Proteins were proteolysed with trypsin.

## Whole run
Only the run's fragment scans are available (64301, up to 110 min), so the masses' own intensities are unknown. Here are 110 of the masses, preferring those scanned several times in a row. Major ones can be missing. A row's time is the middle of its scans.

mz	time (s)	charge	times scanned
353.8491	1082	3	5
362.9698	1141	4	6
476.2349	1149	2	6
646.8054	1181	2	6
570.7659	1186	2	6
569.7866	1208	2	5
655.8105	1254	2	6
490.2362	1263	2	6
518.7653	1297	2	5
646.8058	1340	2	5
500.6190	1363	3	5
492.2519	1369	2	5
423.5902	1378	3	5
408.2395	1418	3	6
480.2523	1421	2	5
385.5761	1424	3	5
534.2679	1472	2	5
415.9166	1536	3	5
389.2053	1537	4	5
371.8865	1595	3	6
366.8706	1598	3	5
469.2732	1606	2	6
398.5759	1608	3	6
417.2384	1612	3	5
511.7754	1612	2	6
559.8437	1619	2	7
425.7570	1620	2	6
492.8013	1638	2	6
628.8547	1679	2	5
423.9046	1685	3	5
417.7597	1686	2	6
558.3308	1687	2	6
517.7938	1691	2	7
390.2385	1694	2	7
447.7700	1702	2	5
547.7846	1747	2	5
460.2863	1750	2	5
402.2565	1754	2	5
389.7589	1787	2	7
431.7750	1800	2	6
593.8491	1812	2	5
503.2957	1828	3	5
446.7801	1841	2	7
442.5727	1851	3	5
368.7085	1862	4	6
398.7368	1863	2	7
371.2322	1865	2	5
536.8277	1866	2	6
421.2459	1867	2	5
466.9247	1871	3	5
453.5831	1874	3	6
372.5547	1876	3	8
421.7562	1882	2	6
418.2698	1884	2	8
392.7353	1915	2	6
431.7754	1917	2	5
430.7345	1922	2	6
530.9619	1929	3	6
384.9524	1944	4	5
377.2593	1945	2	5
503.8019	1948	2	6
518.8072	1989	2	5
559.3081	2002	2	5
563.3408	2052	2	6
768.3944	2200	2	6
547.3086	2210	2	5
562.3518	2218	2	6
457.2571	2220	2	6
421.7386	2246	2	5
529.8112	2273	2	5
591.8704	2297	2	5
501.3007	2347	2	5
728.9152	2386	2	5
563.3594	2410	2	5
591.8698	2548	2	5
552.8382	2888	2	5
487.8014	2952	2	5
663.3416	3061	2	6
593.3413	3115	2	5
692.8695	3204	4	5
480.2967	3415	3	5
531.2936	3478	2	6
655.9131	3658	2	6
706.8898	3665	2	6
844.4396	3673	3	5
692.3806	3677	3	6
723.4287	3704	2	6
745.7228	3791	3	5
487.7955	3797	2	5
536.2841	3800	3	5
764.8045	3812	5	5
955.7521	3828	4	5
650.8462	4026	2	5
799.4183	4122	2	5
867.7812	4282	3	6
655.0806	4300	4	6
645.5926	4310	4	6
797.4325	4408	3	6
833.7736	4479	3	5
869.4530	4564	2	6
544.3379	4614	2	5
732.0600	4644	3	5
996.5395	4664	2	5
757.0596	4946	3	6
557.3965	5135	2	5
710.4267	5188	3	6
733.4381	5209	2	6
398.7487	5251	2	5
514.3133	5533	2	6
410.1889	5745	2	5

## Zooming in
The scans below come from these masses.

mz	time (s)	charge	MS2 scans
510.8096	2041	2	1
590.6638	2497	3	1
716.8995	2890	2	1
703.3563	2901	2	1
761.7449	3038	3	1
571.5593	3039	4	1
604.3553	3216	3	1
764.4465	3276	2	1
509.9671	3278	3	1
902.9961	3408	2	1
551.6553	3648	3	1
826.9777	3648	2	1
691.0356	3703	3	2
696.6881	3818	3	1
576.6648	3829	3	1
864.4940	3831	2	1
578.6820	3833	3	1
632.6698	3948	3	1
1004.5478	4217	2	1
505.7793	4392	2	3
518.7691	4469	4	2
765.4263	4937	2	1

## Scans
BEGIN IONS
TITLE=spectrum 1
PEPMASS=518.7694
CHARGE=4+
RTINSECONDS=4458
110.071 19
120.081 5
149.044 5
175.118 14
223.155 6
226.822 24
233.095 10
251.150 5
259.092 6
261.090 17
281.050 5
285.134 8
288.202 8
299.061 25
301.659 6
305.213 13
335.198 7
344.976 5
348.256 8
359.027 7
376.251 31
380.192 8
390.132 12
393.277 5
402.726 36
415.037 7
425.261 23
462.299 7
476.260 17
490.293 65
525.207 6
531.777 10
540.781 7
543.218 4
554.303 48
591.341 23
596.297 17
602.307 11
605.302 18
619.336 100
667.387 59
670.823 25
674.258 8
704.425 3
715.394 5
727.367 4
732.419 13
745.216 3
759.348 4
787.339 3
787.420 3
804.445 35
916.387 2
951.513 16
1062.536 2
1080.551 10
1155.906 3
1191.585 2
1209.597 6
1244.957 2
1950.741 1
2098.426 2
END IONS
Peak assignments: 110.071 = Imm-H, 120.081 = Imm-F, 175.118 = y1, 223.155 = internal HI-CO, 233.095 = internal ME-CO, 251.150 = internal HI, 259.092 = internal EE, 261.090 = internal ME, 285.134 = internal FH, 288.202 = y2, 305.213 = intact tag, 348.256 = a1, 376.251 = b1, 380.192 = internal HIE, 390.132 = internal MEE, 402.726 = y6^2, 425.261 = y3, 462.299 = a2, 476.260 = y7^2, 490.293 = b2, 531.777 = y8-H2O^2, 540.781 = y8^2, 543.218 = internal EEFH, 554.303 = y4, 591.341 = a3, 596.297 = y9-H2O^2, 602.307 = b3-NH3, 605.302 = y9^2, 619.336 = b3, 667.387 = y5, 670.823 = y10^2, 704.425 = a4, 715.394 = b4-NH3, 727.367 = y11^2, 732.419 = b4, 787.420 = y6-NH3, 804.445 = y6, 951.513 = y7, 1062.536 = y8-H2O, 1080.551 = y8, 1191.585 = y9-H2O, 1209.597 = y9
Best hit: [TMTpro]-ANELMEEFHIEHLR, 99%

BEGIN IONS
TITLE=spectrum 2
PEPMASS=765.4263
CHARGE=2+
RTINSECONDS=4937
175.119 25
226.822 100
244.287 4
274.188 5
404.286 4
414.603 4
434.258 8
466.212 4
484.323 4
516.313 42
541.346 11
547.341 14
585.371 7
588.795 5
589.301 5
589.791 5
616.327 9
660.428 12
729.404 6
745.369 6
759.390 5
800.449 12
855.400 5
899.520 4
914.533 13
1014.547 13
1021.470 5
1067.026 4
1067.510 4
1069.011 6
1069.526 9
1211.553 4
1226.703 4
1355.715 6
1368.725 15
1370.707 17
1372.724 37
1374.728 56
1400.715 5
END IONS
Peak assignments: 175.119 = y1, 404.286 = b1, 516.313 = y4, 616.327 = b3, 729.404 = b4, 800.449 = b5, 899.520 = b6, 914.533 = y8, 1014.547 = b7, 1226.703 = b9, 1355.715 = b10
Best hit: [TMTpro]-VD[Dehydrated]DLAVDLVER, 45%; alternatively [TMTpro]-VDD[Dehydrated]LAVDLVER, 45%

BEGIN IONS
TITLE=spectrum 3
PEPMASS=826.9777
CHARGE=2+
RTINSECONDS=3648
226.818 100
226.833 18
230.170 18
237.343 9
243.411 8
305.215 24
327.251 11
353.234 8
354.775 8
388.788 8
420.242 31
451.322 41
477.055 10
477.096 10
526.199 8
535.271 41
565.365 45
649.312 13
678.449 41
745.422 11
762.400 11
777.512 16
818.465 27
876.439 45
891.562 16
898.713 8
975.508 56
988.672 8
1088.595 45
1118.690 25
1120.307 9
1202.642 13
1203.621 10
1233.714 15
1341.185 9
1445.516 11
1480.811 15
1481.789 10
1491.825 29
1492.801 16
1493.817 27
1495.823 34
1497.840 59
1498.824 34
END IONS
Peak assignments: 305.215 = intact tag, 420.242 = b1, 451.322 = y1, 535.271 = b2, 565.365 = y2, 649.312 = b4, 678.449 = y3, 762.400 = b5, 777.512 = y4, 818.465 = prec-NH3^2, 876.439 = b6, 891.562 = y5, 975.508 = b7, 1088.595 = b8, 1118.690 = y8, 1202.642 = b9, 1233.714 = y9
Best hit: [TMTpro]-DDGGLNVINK[TMTpro], 60%; alternatively [TMTpro]-DDGGLNVLNK[TMTpro], 40%

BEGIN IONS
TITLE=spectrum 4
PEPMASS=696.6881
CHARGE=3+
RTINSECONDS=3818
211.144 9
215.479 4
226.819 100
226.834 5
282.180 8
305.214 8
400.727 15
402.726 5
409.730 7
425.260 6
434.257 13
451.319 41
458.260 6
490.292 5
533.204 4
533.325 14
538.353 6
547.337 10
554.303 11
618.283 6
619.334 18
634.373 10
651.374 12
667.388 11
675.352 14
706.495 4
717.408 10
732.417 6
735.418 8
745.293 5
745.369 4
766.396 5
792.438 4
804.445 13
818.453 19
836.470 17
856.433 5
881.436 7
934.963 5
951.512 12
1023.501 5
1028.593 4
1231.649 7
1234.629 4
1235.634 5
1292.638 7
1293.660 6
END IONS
Against scan 1, this peptide measures about 15.99 Da heavier. Shared peaks include scan 1's b3, b4, y3, y4, y5, y6, y6^2 and y7.
Peak assignments: 305.214 = intact tag, 402.726 = y6^2, 425.260 = y3, 490.292 = b2, 554.303 = y4, 619.334 = b3, 667.388 = y5, 675.352 = prec-CH4SO^3, 732.417 = b4, 804.445 = y6, 951.512 = y7, 1292.638 = y10-CH4SO
Best hit: [TMTpro]-ANELM[Oxidation]EEFHIEHLR, 99%

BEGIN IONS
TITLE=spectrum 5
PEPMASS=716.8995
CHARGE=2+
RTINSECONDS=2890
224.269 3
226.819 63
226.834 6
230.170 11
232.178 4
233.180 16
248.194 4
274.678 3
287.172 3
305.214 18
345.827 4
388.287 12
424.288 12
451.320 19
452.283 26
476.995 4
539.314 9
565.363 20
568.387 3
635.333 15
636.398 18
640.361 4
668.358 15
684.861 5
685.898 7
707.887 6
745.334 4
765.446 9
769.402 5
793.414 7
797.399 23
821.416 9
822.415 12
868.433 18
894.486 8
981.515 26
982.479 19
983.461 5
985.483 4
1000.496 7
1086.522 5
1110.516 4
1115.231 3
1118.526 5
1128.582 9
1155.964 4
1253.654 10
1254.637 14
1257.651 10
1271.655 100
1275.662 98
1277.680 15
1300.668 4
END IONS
Peak assignments: 305.214 = intact tag, 424.288 = a1, 451.320 = y1, 452.283 = b1, 539.314 = b2, 565.363 = y2, 636.398 = y3, 640.361 = a3, 668.358 = b3, 765.446 = y4, 769.402 = a4, 797.399 = b4, 868.433 = b5, 894.486 = y5, 981.515 = y6, 982.479 = b6
Best hit: [TMTpro]-FSEEANK[TMTpro], 99%

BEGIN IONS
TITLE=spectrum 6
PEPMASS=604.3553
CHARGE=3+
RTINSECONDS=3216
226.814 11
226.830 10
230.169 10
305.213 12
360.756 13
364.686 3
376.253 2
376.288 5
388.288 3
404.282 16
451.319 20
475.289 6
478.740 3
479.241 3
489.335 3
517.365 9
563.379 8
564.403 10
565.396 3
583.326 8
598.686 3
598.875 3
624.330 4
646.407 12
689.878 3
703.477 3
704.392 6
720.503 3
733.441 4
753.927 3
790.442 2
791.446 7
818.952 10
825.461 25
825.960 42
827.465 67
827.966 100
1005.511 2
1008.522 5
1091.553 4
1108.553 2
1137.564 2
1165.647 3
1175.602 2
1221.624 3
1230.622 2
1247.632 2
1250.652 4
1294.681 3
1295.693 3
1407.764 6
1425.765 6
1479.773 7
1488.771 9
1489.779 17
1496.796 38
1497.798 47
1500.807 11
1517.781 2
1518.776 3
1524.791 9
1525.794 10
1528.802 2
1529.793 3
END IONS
Peak assignments: 305.213 = intact tag, 360.756 = y3^2, 376.288 = a1, 404.282 = b1, 451.319 = y1, 475.289 = y5^2, 517.365 = b2, 564.403 = y2, 583.326 = y7^2, 624.330 = b8^2, 646.407 = b3, 703.477 = y3-NH3, 704.392 = y9^2, 720.503 = y3, 733.441 = b4, 1091.553 = b7, 1165.647 = y7, 1230.622 = b8-NH3, 1294.681 = y8, 1295.693 = y8 M+1, 1407.764 = y9
Best hit: [TMTpro]-VLESENDRLK[TMTpro], 99%

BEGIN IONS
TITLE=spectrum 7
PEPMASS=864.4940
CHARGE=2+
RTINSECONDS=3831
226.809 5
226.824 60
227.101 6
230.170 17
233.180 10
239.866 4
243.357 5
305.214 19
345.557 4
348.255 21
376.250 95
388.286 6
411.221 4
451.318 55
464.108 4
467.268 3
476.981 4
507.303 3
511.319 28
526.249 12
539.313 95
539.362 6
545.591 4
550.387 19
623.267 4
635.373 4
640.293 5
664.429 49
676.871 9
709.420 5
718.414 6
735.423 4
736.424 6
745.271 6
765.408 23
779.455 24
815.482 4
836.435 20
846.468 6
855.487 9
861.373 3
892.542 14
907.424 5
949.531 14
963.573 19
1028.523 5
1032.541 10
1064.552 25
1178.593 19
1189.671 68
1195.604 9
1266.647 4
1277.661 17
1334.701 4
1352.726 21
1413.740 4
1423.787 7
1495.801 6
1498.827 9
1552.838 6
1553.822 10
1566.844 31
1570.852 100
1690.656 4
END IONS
Peak assignments: 227.101 = internal PE, 305.214 = intact tag, 348.255 = a1, 376.250 = b1, 411.221 = internal PEAL, 451.318 = y1, 511.319 = a2, 526.249 = internal PEALD, 539.313 = b2, 550.387 = y2, 640.293 = internal PEALDN, 664.429 = y3, 676.871 = y9^2, 765.408 = b4, 779.455 = y4, 855.487 = prec-H2O^2, 892.542 = y5, 949.531 = b6, 963.573 = y6, 1064.552 = b7, 1178.593 = b8, 1189.671 = y8, 1277.661 = b9, 1352.726 = y9
Best hit: [TMTpro]-AYPEALDNVK[TMTpro], 99%

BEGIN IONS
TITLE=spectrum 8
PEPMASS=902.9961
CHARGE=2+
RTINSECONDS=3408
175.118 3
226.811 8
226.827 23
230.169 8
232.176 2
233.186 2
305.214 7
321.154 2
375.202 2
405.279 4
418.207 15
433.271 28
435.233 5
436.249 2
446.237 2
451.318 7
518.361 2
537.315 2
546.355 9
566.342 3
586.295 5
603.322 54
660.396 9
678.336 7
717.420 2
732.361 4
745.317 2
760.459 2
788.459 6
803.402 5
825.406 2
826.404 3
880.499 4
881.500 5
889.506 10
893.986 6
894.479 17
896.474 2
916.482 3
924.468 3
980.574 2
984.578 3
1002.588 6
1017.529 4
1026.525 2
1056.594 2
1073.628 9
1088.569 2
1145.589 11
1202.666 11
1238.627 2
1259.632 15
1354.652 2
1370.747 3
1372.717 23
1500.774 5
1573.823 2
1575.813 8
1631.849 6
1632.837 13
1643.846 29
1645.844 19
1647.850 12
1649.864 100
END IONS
Peak assignments: 175.118 = y1, 305.214 = intact tag, 321.154 = y2-NH3, 405.279 = a1, 418.207 = y3-NH3, 433.271 = b1, 435.233 = y3, 518.361 = a2, 546.355 = b2, 586.295 = y5-NH3, 603.322 = y5, 660.396 = b3, 717.420 = b4, 732.361 = y6, 760.459 = a5, 788.459 = b5, 803.402 = y7, 889.506 = b6, 893.986 = prec-H2O^2, 894.479 = prec-NH3^2, 916.482 = y8, 984.578 = b7-H2O, 1002.588 = b7, 1017.529 = y9, 1056.594 = b8-NH3, 1073.628 = b8, 1088.569 = y10, 1145.589 = y11, 1202.666 = b9, 1259.632 = y12, 1370.747 = b11, 1372.717 = y13
Best hit: [TMTpro]-QLNGATIAEPAPYR, 99%
Further peaks fit a co-eluting peptide: [TMTpro]-GSNDFVTNVDK[TMTpro], charge 2, m/z 902.49; its peaks: 451.318 = y1, 566.342 = y2, 678.336 = b4, 825.406 = b5, 880.499 = y5, 924.468 = b6, 1238.627 = b9

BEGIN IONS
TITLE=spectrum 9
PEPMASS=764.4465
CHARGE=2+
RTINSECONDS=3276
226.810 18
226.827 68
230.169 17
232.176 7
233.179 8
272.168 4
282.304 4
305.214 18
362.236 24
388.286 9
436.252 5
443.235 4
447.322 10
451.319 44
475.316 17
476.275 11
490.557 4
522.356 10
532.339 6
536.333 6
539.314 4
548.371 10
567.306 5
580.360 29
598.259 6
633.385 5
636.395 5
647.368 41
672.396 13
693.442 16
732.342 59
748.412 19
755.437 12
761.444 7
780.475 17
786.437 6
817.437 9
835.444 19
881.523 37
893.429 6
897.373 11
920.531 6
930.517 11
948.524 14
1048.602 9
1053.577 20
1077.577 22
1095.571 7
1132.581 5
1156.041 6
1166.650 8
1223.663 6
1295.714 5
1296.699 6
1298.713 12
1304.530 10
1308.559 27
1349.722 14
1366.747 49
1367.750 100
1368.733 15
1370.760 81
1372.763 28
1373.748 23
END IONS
Peak assignments: 305.214 = intact tag, 362.236 = b1, 447.322 = a2, 451.319 = y1, 475.316 = b2, 532.339 = b3, 580.360 = y2, 647.368 = b4, 693.442 = y3, 748.412 = b5, 755.437 = prec-H2O^2, 780.475 = y4, 817.437 = b6-H2O, 835.444 = b6, 881.523 = y5, 920.531 = a7, 930.517 = b7-H2O, 948.524 = b7, 1053.577 = y7, 1077.577 = b8, 1166.650 = y8
Best hit: [TMTpro]-GIGDTSIEK[TMTpro], 99%

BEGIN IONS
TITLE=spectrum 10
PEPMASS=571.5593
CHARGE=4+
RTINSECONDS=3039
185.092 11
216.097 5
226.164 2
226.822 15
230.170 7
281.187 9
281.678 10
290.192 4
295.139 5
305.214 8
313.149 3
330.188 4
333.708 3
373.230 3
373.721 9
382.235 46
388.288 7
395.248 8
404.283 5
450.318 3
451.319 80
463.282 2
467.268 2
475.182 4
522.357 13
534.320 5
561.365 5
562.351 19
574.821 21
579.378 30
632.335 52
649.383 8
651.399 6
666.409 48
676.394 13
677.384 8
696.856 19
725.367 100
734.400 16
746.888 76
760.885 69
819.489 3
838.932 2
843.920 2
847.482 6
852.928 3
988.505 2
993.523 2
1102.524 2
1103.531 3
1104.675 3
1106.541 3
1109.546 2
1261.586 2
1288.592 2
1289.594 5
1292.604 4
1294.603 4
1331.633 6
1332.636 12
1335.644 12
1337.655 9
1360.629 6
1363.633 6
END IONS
Peak assignments: 185.092 = internal PS, 216.097 = internal SQ, 226.164 = y1^2, 281.678 = y2-NH3^2, 290.192 = y2^2, 295.139 = internal PSQ-H2O, 305.214 = intact tag, 313.149 = internal PSQ, 333.708 = y3^2, 373.230 = y4-H2O^2, 373.721 = y4-NH3^2, 382.235 = y4^2, 395.248 = b5^2, 451.319 = y1, 463.282 = b2, 475.182 = internal PFDD, 534.320 = b3, 561.365 = y2-H2O, 562.351 = y2-NH3, 574.821 = b8^2, 579.378 = y2, 632.335 = b9^2, 649.383 = y3-NH3, 666.409 = y3, 696.856 = b10^2, 725.367 = b11^2, 760.885 = b12^2, 843.920 = b14-H2O^2, 852.928 = b14^2
Best hit: [TMTpro]-GTAVRPFDDEGAPSQK[TMTpro], 99%

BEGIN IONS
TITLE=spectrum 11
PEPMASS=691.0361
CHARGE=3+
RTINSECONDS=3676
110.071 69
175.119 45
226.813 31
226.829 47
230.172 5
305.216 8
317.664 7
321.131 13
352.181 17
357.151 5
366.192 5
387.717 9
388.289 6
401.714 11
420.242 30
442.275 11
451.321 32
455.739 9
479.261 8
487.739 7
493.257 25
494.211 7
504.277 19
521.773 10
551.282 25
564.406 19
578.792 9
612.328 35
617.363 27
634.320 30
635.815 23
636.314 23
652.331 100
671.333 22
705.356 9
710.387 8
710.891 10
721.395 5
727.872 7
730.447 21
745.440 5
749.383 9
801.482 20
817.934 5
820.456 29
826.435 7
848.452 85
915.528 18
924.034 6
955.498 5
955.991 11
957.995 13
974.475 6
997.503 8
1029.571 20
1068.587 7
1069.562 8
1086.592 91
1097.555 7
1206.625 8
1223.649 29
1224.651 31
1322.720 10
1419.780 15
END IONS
Peak assignments: 110.071 = Imm-H, 175.119 = y1, 305.216 = intact tag, 357.151 = internal GNNA, 420.242 = b1, 493.257 = b6^2, 504.277 = y4, 521.773 = b7^2, 551.282 = b2, 578.792 = b8^2, 612.328 = y11^2, 617.363 = y5, 634.320 = b3-H2O, 635.815 = b9^2, 636.314 = b9^2 M+1, 652.331 = b3, 671.333 = b10^2, 710.387 = y13^2, 710.891 = y13^2 M+1, 727.872 = b11^2, 730.447 = y6, 749.383 = b4, 801.482 = y7, 820.456 = a5, 826.435 = y15^2, 848.452 = b5, 915.528 = y8, 1029.571 = y9, 1068.587 = y10-H2O, 1069.562 = y10-NH3, 1086.592 = y10, 1206.625 = y11-NH3, 1223.649 = y11, 1224.651 = y11 M+1, 1322.720 = y12, 1419.780 = y13
Best hit: [TMTpro]-DMTPVHGNNAILTIDR, 99%

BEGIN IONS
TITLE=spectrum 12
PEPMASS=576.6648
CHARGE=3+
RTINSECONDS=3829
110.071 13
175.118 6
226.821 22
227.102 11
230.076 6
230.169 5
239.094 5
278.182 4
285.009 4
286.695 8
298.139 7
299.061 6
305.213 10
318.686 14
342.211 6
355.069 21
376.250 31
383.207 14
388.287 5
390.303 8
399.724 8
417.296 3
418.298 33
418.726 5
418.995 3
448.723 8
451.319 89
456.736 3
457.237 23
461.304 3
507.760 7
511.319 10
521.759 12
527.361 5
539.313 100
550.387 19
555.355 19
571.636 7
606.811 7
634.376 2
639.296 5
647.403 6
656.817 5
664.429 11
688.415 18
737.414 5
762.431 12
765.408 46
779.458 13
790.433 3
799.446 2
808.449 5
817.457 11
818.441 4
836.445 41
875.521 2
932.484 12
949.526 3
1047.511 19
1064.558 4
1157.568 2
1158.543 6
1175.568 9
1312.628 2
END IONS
Same neutral mass as scan 7, at another charge and at about the same time. Recurring here: that scan's b2, b4, b6, b7, y1, y2, y3 and y4.
Peak assignments: 227.102 = internal PE, 230.076 = internal DN, 298.139 = internal PEA, 305.213 = intact tag, 376.250 = b1, 451.319 = y1, 511.319 = a2, 539.313 = b2, 550.387 = y2, 647.403 = y3-NH3, 664.429 = y3, 737.414 = a4, 762.431 = y4-NH3, 765.408 = b4, 779.458 = y4, 808.449 = a5, 818.441 = b5-H2O, 836.445 = b5, 875.521 = y5-NH3, 949.526 = b6, 1064.558 = b7
Best hit: [TMTpro]-AYPEALDNVK[TMTpro], 99%
Further peaks fit a co-eluting peptide: [TMTpro]-LHQDDEIGMLVR, charge 3, m/z 577.31; its peaks: 175.118 = y1, 555.355 = b2, 688.415 = y6, 817.457 = y7, 932.484 = y8, 1047.511 = y9, 1175.568 = y10, 1312.628 = y11

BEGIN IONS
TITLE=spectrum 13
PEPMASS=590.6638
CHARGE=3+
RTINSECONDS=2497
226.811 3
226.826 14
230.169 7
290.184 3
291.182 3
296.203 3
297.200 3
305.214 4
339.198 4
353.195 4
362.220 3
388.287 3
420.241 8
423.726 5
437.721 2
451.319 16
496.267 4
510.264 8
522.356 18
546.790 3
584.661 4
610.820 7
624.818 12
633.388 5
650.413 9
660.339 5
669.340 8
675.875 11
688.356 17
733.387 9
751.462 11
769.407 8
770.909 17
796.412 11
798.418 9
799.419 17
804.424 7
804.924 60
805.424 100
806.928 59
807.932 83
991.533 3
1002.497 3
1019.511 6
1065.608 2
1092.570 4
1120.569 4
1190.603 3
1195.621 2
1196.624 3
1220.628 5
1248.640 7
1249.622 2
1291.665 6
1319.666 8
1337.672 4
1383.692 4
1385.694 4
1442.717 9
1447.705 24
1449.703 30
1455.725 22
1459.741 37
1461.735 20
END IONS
Peak assignments: 305.214 = intact tag, 353.195 = b3^2, 420.241 = b1, 437.721 = b4-NH3^2, 451.319 = y1, 510.264 = b5^2, 522.356 = y2, 584.661 = prec-H2O^3, 624.818 = b7^2, 633.388 = y3-NH3, 650.413 = y3, 660.339 = b8^2, 675.875 = y8^2, 688.356 = b3-NH3, 751.462 = y4, 1002.497 = b5-NH3, 1065.608 = y6, 1092.570 = a6, 1120.569 = b6, 1291.665 = a8, 1319.666 = b8
Best hit: [TMTpro]-DREWQTQAK[TMTpro], 99%

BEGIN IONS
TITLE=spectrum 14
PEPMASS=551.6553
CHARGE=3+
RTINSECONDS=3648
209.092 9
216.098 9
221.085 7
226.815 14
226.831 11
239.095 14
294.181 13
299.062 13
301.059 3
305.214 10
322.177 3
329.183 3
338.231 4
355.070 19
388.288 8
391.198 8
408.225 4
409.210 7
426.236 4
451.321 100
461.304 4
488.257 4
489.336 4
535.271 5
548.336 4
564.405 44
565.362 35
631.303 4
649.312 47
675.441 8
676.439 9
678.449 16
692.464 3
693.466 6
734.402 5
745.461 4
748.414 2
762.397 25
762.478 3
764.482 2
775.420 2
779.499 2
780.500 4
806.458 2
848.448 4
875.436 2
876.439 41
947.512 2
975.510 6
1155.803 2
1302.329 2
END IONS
Peak assignments: 305.214 = intact tag, 451.321 = y1, 535.271 = b2, 548.336 = y2-NH3, 565.362 = y2, 631.303 = b4-H2O, 649.312 = b4, 678.449 = y3, 734.402 = a5, 762.397 = b5, 848.448 = a6, 876.439 = b6, 947.512 = a7, 975.510 = b7
Best hit: [TMTpro]-DDGGLNVINK[TMTpro], 60%; alternatively [TMTpro]-DDGGLNVLNK[TMTpro], 40%

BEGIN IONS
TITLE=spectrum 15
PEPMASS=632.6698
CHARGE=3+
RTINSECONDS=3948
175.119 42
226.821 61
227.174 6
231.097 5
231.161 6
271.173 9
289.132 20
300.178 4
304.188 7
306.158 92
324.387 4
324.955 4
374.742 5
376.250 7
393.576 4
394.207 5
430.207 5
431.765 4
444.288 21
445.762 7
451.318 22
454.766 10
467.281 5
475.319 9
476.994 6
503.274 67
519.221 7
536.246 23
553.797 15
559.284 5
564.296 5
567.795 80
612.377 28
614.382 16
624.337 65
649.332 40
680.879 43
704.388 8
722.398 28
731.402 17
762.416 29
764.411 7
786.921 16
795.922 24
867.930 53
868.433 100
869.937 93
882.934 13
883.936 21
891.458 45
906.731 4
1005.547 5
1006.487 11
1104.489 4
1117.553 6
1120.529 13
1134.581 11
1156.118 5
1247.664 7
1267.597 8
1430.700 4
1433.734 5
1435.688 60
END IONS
Peak assignments: 175.119 = y1, 227.174 = internal II, 231.097 = internal TE, 231.161 = b1^2, 271.173 = b2-NH3^2, 289.132 = y2-NH3, 306.158 = y2, 430.207 = internal PAFN, 445.762 = b5^2, 503.274 = b6^2, 519.221 = y4-NH3, 536.246 = y4, 559.284 = b7-NH3^2, 567.795 = b7^2, 612.377 = b3-NH3, 624.337 = b8^2, 649.332 = y5, 680.879 = b9^2, 722.398 = b10-H2O^2, 731.402 = b10^2, 762.416 = y6, 786.921 = b11-H2O^2, 795.922 = b11^2, 891.458 = y7, 1005.547 = b6, 1006.487 = y8, 1117.553 = b7-NH3, 1120.529 = y9, 1134.581 = b7, 1247.664 = b8, 1267.597 = y10, 1435.688 = y12
Best hit: [TMTpro]-RPAFNDEIITEMR, 99%

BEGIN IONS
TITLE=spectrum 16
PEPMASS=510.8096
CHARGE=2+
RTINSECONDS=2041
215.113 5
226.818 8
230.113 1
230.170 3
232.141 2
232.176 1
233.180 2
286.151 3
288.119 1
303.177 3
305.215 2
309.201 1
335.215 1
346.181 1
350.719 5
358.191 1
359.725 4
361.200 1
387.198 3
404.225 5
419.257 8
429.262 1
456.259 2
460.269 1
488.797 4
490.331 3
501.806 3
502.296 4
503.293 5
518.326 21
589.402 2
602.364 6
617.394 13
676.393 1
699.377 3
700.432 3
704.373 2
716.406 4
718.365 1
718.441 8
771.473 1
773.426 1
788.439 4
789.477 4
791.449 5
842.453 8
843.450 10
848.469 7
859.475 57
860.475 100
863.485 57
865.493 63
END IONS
Peak assignments: 215.113 = y2-NH3, 230.113 = internal TAG, 232.141 = y2, 286.151 = y3-NH3, 303.177 = y3, 305.215 = intact tag, 387.198 = y4-NH3, 404.225 = y4, 419.257 = b1, 490.331 = a2, 501.806 = prec-H2O^2, 502.296 = prec-NH3^2, 503.293 = y5, 518.326 = b2, 589.402 = a3, 602.364 = y6, 617.394 = b3, 700.432 = b4-H2O, 718.441 = b4, 771.473 = b5-H2O, 789.477 = b5
Best hit: [TMTpro]-NVVTAGR, 99%

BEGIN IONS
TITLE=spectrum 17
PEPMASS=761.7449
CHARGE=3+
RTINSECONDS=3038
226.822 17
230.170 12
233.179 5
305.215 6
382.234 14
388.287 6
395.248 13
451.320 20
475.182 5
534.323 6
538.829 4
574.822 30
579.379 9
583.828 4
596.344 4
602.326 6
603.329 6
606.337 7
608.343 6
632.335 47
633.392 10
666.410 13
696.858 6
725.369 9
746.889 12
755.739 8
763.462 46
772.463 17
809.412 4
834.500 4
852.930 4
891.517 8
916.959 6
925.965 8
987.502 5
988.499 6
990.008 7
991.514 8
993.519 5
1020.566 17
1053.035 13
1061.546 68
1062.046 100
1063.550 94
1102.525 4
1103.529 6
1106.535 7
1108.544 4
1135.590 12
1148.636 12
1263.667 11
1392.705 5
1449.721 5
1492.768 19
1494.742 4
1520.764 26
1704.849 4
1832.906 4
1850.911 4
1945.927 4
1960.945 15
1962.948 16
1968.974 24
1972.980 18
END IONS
Same neutral mass as scan 10, in a different charge state and at about the same time. Shared peaks include that scan's b9^2, b10^2, b11^2, b14^2, y1, y2, y3 and y4^2.
Peak assignments: 305.215 = intact tag, 382.234 = y4^2, 395.248 = b5^2, 451.320 = y1, 475.182 = internal PFDD, 534.323 = b3, 574.822 = b8^2, 579.379 = y2, 632.335 = b9^2, 633.392 = b4, 666.410 = y3, 696.858 = b10^2, 725.369 = b11^2, 755.739 = prec-H2O^3, 763.462 = y4, 772.463 = b5-NH3, 809.412 = b13^2, 834.500 = y5, 852.930 = b14^2, 891.517 = y6, 916.959 = b15^2, 1020.566 = y7, 1135.590 = y8, 1148.636 = b8, 1263.667 = b9, 1392.705 = b10, 1449.721 = b11, 1492.768 = a12, 1494.742 = y11, 1520.764 = b12, 1704.849 = b14, 1832.906 = b15
Best hit: [TMTpro]-GTAVRPFDDEGAPSQK[TMTpro], 99%

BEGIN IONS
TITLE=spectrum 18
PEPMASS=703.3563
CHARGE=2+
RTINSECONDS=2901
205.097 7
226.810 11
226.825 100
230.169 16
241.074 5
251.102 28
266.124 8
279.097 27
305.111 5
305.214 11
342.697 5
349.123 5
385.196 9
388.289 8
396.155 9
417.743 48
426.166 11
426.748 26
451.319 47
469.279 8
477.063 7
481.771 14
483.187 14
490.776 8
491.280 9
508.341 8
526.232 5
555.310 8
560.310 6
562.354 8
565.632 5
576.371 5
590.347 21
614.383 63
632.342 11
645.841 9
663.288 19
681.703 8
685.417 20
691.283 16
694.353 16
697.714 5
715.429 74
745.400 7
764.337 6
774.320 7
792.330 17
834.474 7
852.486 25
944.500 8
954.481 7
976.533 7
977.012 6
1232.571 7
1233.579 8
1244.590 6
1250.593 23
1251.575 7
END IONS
Peak assignments: 205.097 = internal FG, 251.102 = a2, 266.124 = internal GAH, 279.097 = b2, 305.214 = intact tag, 417.743 = y4-H2O^2, 426.166 = b3, 426.748 = y4^2, 451.319 = y1, 481.771 = y6-H2O^2, 483.187 = b4, 490.776 = y6^2, 491.280 = y6^2 M+1, 555.310 = y7-H2O^2, 614.383 = y2, 645.841 = y8^2, 663.288 = a6, 691.283 = b6, 694.353 = prec-H2O^2, 715.429 = y3, 764.337 = a7, 774.320 = b7-H2O, 792.330 = b7, 834.474 = y4-H2O, 852.486 = y4
Best hit: DYFGAHTYK[TMTpro], 99%

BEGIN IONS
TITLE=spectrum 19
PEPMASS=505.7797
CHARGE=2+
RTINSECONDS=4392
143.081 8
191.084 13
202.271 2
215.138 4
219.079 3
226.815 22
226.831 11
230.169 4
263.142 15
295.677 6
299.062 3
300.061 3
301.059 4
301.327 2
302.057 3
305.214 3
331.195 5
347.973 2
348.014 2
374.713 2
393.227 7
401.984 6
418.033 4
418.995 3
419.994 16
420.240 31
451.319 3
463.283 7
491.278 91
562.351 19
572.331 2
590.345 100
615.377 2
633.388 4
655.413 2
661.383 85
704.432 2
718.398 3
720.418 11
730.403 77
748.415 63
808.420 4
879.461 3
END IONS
Peak assignments: 191.084 = internal SM-CO, 219.079 = internal SM, 263.142 = y2, 305.214 = intact tag, 420.240 = b1, 463.283 = a2, 491.278 = b2, 562.351 = a3, 572.331 = b3-H2O, 590.345 = b3, 633.388 = a4, 661.383 = b4, 720.418 = a5, 730.403 = b5-H2O, 748.415 = b5, 879.461 = b6
Best hit: [TMTpro]-DAVASML, 50%; alternatively [TMTpro]-DAVASMI, 50%

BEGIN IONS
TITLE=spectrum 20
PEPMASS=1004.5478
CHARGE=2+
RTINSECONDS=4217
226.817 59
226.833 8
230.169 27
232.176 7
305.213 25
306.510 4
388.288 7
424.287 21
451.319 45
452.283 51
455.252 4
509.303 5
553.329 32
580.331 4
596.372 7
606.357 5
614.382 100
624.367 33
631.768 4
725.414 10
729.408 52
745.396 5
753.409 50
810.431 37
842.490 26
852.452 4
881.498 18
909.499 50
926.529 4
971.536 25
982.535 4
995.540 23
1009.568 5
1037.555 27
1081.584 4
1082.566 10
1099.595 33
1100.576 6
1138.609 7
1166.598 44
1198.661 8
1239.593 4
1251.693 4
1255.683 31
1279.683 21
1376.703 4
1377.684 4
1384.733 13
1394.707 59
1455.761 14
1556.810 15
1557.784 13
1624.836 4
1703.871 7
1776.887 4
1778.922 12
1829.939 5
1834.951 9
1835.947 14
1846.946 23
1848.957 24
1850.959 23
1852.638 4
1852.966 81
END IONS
Peak assignments: 305.213 = intact tag, 424.287 = a1, 451.319 = y1, 452.283 = b1, 553.329 = b2, 596.372 = a3, 606.357 = b3-H2O, 614.382 = y2, 624.367 = b3, 725.414 = a4, 729.408 = y3, 753.409 = b4, 810.431 = b5, 842.490 = y4, 881.498 = a6, 909.499 = b6, 971.536 = y5, 995.540 = prec-H2O^2, 1009.568 = a7, 1037.555 = b7, 1081.584 = y6-H2O, 1082.566 = y6-NH3, 1099.595 = y6, 1138.609 = a8, 1166.598 = b8, 1198.661 = y7, 1251.693 = a9, 1255.683 = y8, 1279.683 = b9, 1376.703 = b10-H2O, 1377.684 = b10-NH3, 1384.733 = y9, 1394.707 = b10, 1455.761 = y10, 1556.810 = y11, 1557.784 = b11
Best hit: [TMTpro]-FTAEGVQEIDYK[TMTpro], 99%

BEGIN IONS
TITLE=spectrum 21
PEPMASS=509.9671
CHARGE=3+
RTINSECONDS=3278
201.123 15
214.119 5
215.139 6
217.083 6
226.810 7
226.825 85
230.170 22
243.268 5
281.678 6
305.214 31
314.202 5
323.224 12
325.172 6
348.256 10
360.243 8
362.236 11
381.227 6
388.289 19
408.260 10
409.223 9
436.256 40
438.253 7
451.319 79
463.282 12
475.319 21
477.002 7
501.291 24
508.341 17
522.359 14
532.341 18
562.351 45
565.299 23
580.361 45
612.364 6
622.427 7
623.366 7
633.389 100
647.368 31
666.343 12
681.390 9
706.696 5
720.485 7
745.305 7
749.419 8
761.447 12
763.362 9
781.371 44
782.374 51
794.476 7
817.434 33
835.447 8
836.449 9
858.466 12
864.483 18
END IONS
Same neutral mass as scan 9, at another charge and at about the same time. Recurring here: scan 9's b1, b2, b3, b4, b6, y1 and y2.
Peak assignments: 281.678 = y2-H2O^2, 305.214 = intact tag, 362.236 = b1, 451.319 = y1, 475.319 = b2, 532.341 = b3, 562.351 = y2-H2O, 580.361 = y2, 647.368 = b4, 817.434 = b6-H2O, 835.447 = b6
Best hit: [TMTpro]-GIGDTSIEK[TMTpro], 99%

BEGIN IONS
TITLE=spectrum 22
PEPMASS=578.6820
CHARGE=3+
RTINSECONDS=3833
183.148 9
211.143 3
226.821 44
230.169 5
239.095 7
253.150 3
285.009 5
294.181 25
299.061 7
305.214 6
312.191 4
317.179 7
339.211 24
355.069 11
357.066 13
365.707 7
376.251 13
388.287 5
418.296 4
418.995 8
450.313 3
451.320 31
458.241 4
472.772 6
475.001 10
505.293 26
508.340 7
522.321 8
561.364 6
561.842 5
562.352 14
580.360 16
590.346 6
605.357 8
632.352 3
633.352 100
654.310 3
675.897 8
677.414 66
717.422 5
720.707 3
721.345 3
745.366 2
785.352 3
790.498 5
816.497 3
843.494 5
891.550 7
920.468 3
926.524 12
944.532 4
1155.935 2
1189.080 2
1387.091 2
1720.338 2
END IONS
Peak assignments: 183.148 = internal PI-CO, 211.143 = internal PI, 294.181 = internal PIT-H2O, 305.214 = intact tag, 312.191 = internal PIT, 339.211 = y3^2, 376.251 = b1, 451.320 = y1, 505.293 = b2, 562.352 = y2-H2O, 580.360 = y2, 605.357 = a3, 633.352 = b3, 677.414 = y3, 790.498 = y4, 843.494 = b5, 891.550 = y5, 926.524 = b6-H2O, 944.532 = b6
Best hit: [TMTpro]-AEQPITLPEK[TMTpro], 99%

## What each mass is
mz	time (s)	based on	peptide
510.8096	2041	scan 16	[TMTpro]-NVVTAGR
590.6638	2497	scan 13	[TMTpro]-DREWQTQAK[TMTpro]
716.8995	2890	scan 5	[TMTpro]-FSEEANK[TMTpro]
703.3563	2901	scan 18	DYFGAHTYK[TMTpro]
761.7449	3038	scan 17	[TMTpro]-GTAVRPFDDEGAPSQK[TMTpro]
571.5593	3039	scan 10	[TMTpro]-GTAVRPFDDEGAPSQK[TMTpro]
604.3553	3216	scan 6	[TMTpro]-VLESENDRLK[TMTpro]
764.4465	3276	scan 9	[TMTpro]-GIGDTSIEK[TMTpro]
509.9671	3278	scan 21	[TMTpro]-GIGDTSIEK[TMTpro]
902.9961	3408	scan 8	[TMTpro]-QLNGATIAEPAPYR
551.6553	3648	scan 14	[TMTpro]-DDGGLNVINK[TMTpro] (I or L uncertain)
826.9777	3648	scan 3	[TMTpro]-DDGGLNVINK[TMTpro] (I or L uncertain)
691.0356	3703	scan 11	[TMTpro]-DMTPVHGNNAILTIDR
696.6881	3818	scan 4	[TMTpro]-ANELM[Oxidation]EEFHIEHLR
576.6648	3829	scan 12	[TMTpro]-AYPEALDNVK[TMTpro]
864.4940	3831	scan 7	[TMTpro]-AYPEALDNVK[TMTpro]
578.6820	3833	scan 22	[TMTpro]-AEQPITLPEK[TMTpro]
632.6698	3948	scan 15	[TMTpro]-RPAFNDEIITEMR
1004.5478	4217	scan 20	[TMTpro]-FTAEGVQEIDYK[TMTpro]
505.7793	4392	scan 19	[TMTpro]-DAVASML (I or L uncertain)
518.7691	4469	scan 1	[TMTpro]-ANELMEEFHIEHLR
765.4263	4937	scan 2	[TMTpro]-VD[Dehydrated]DLAVDLVER (site uncertain)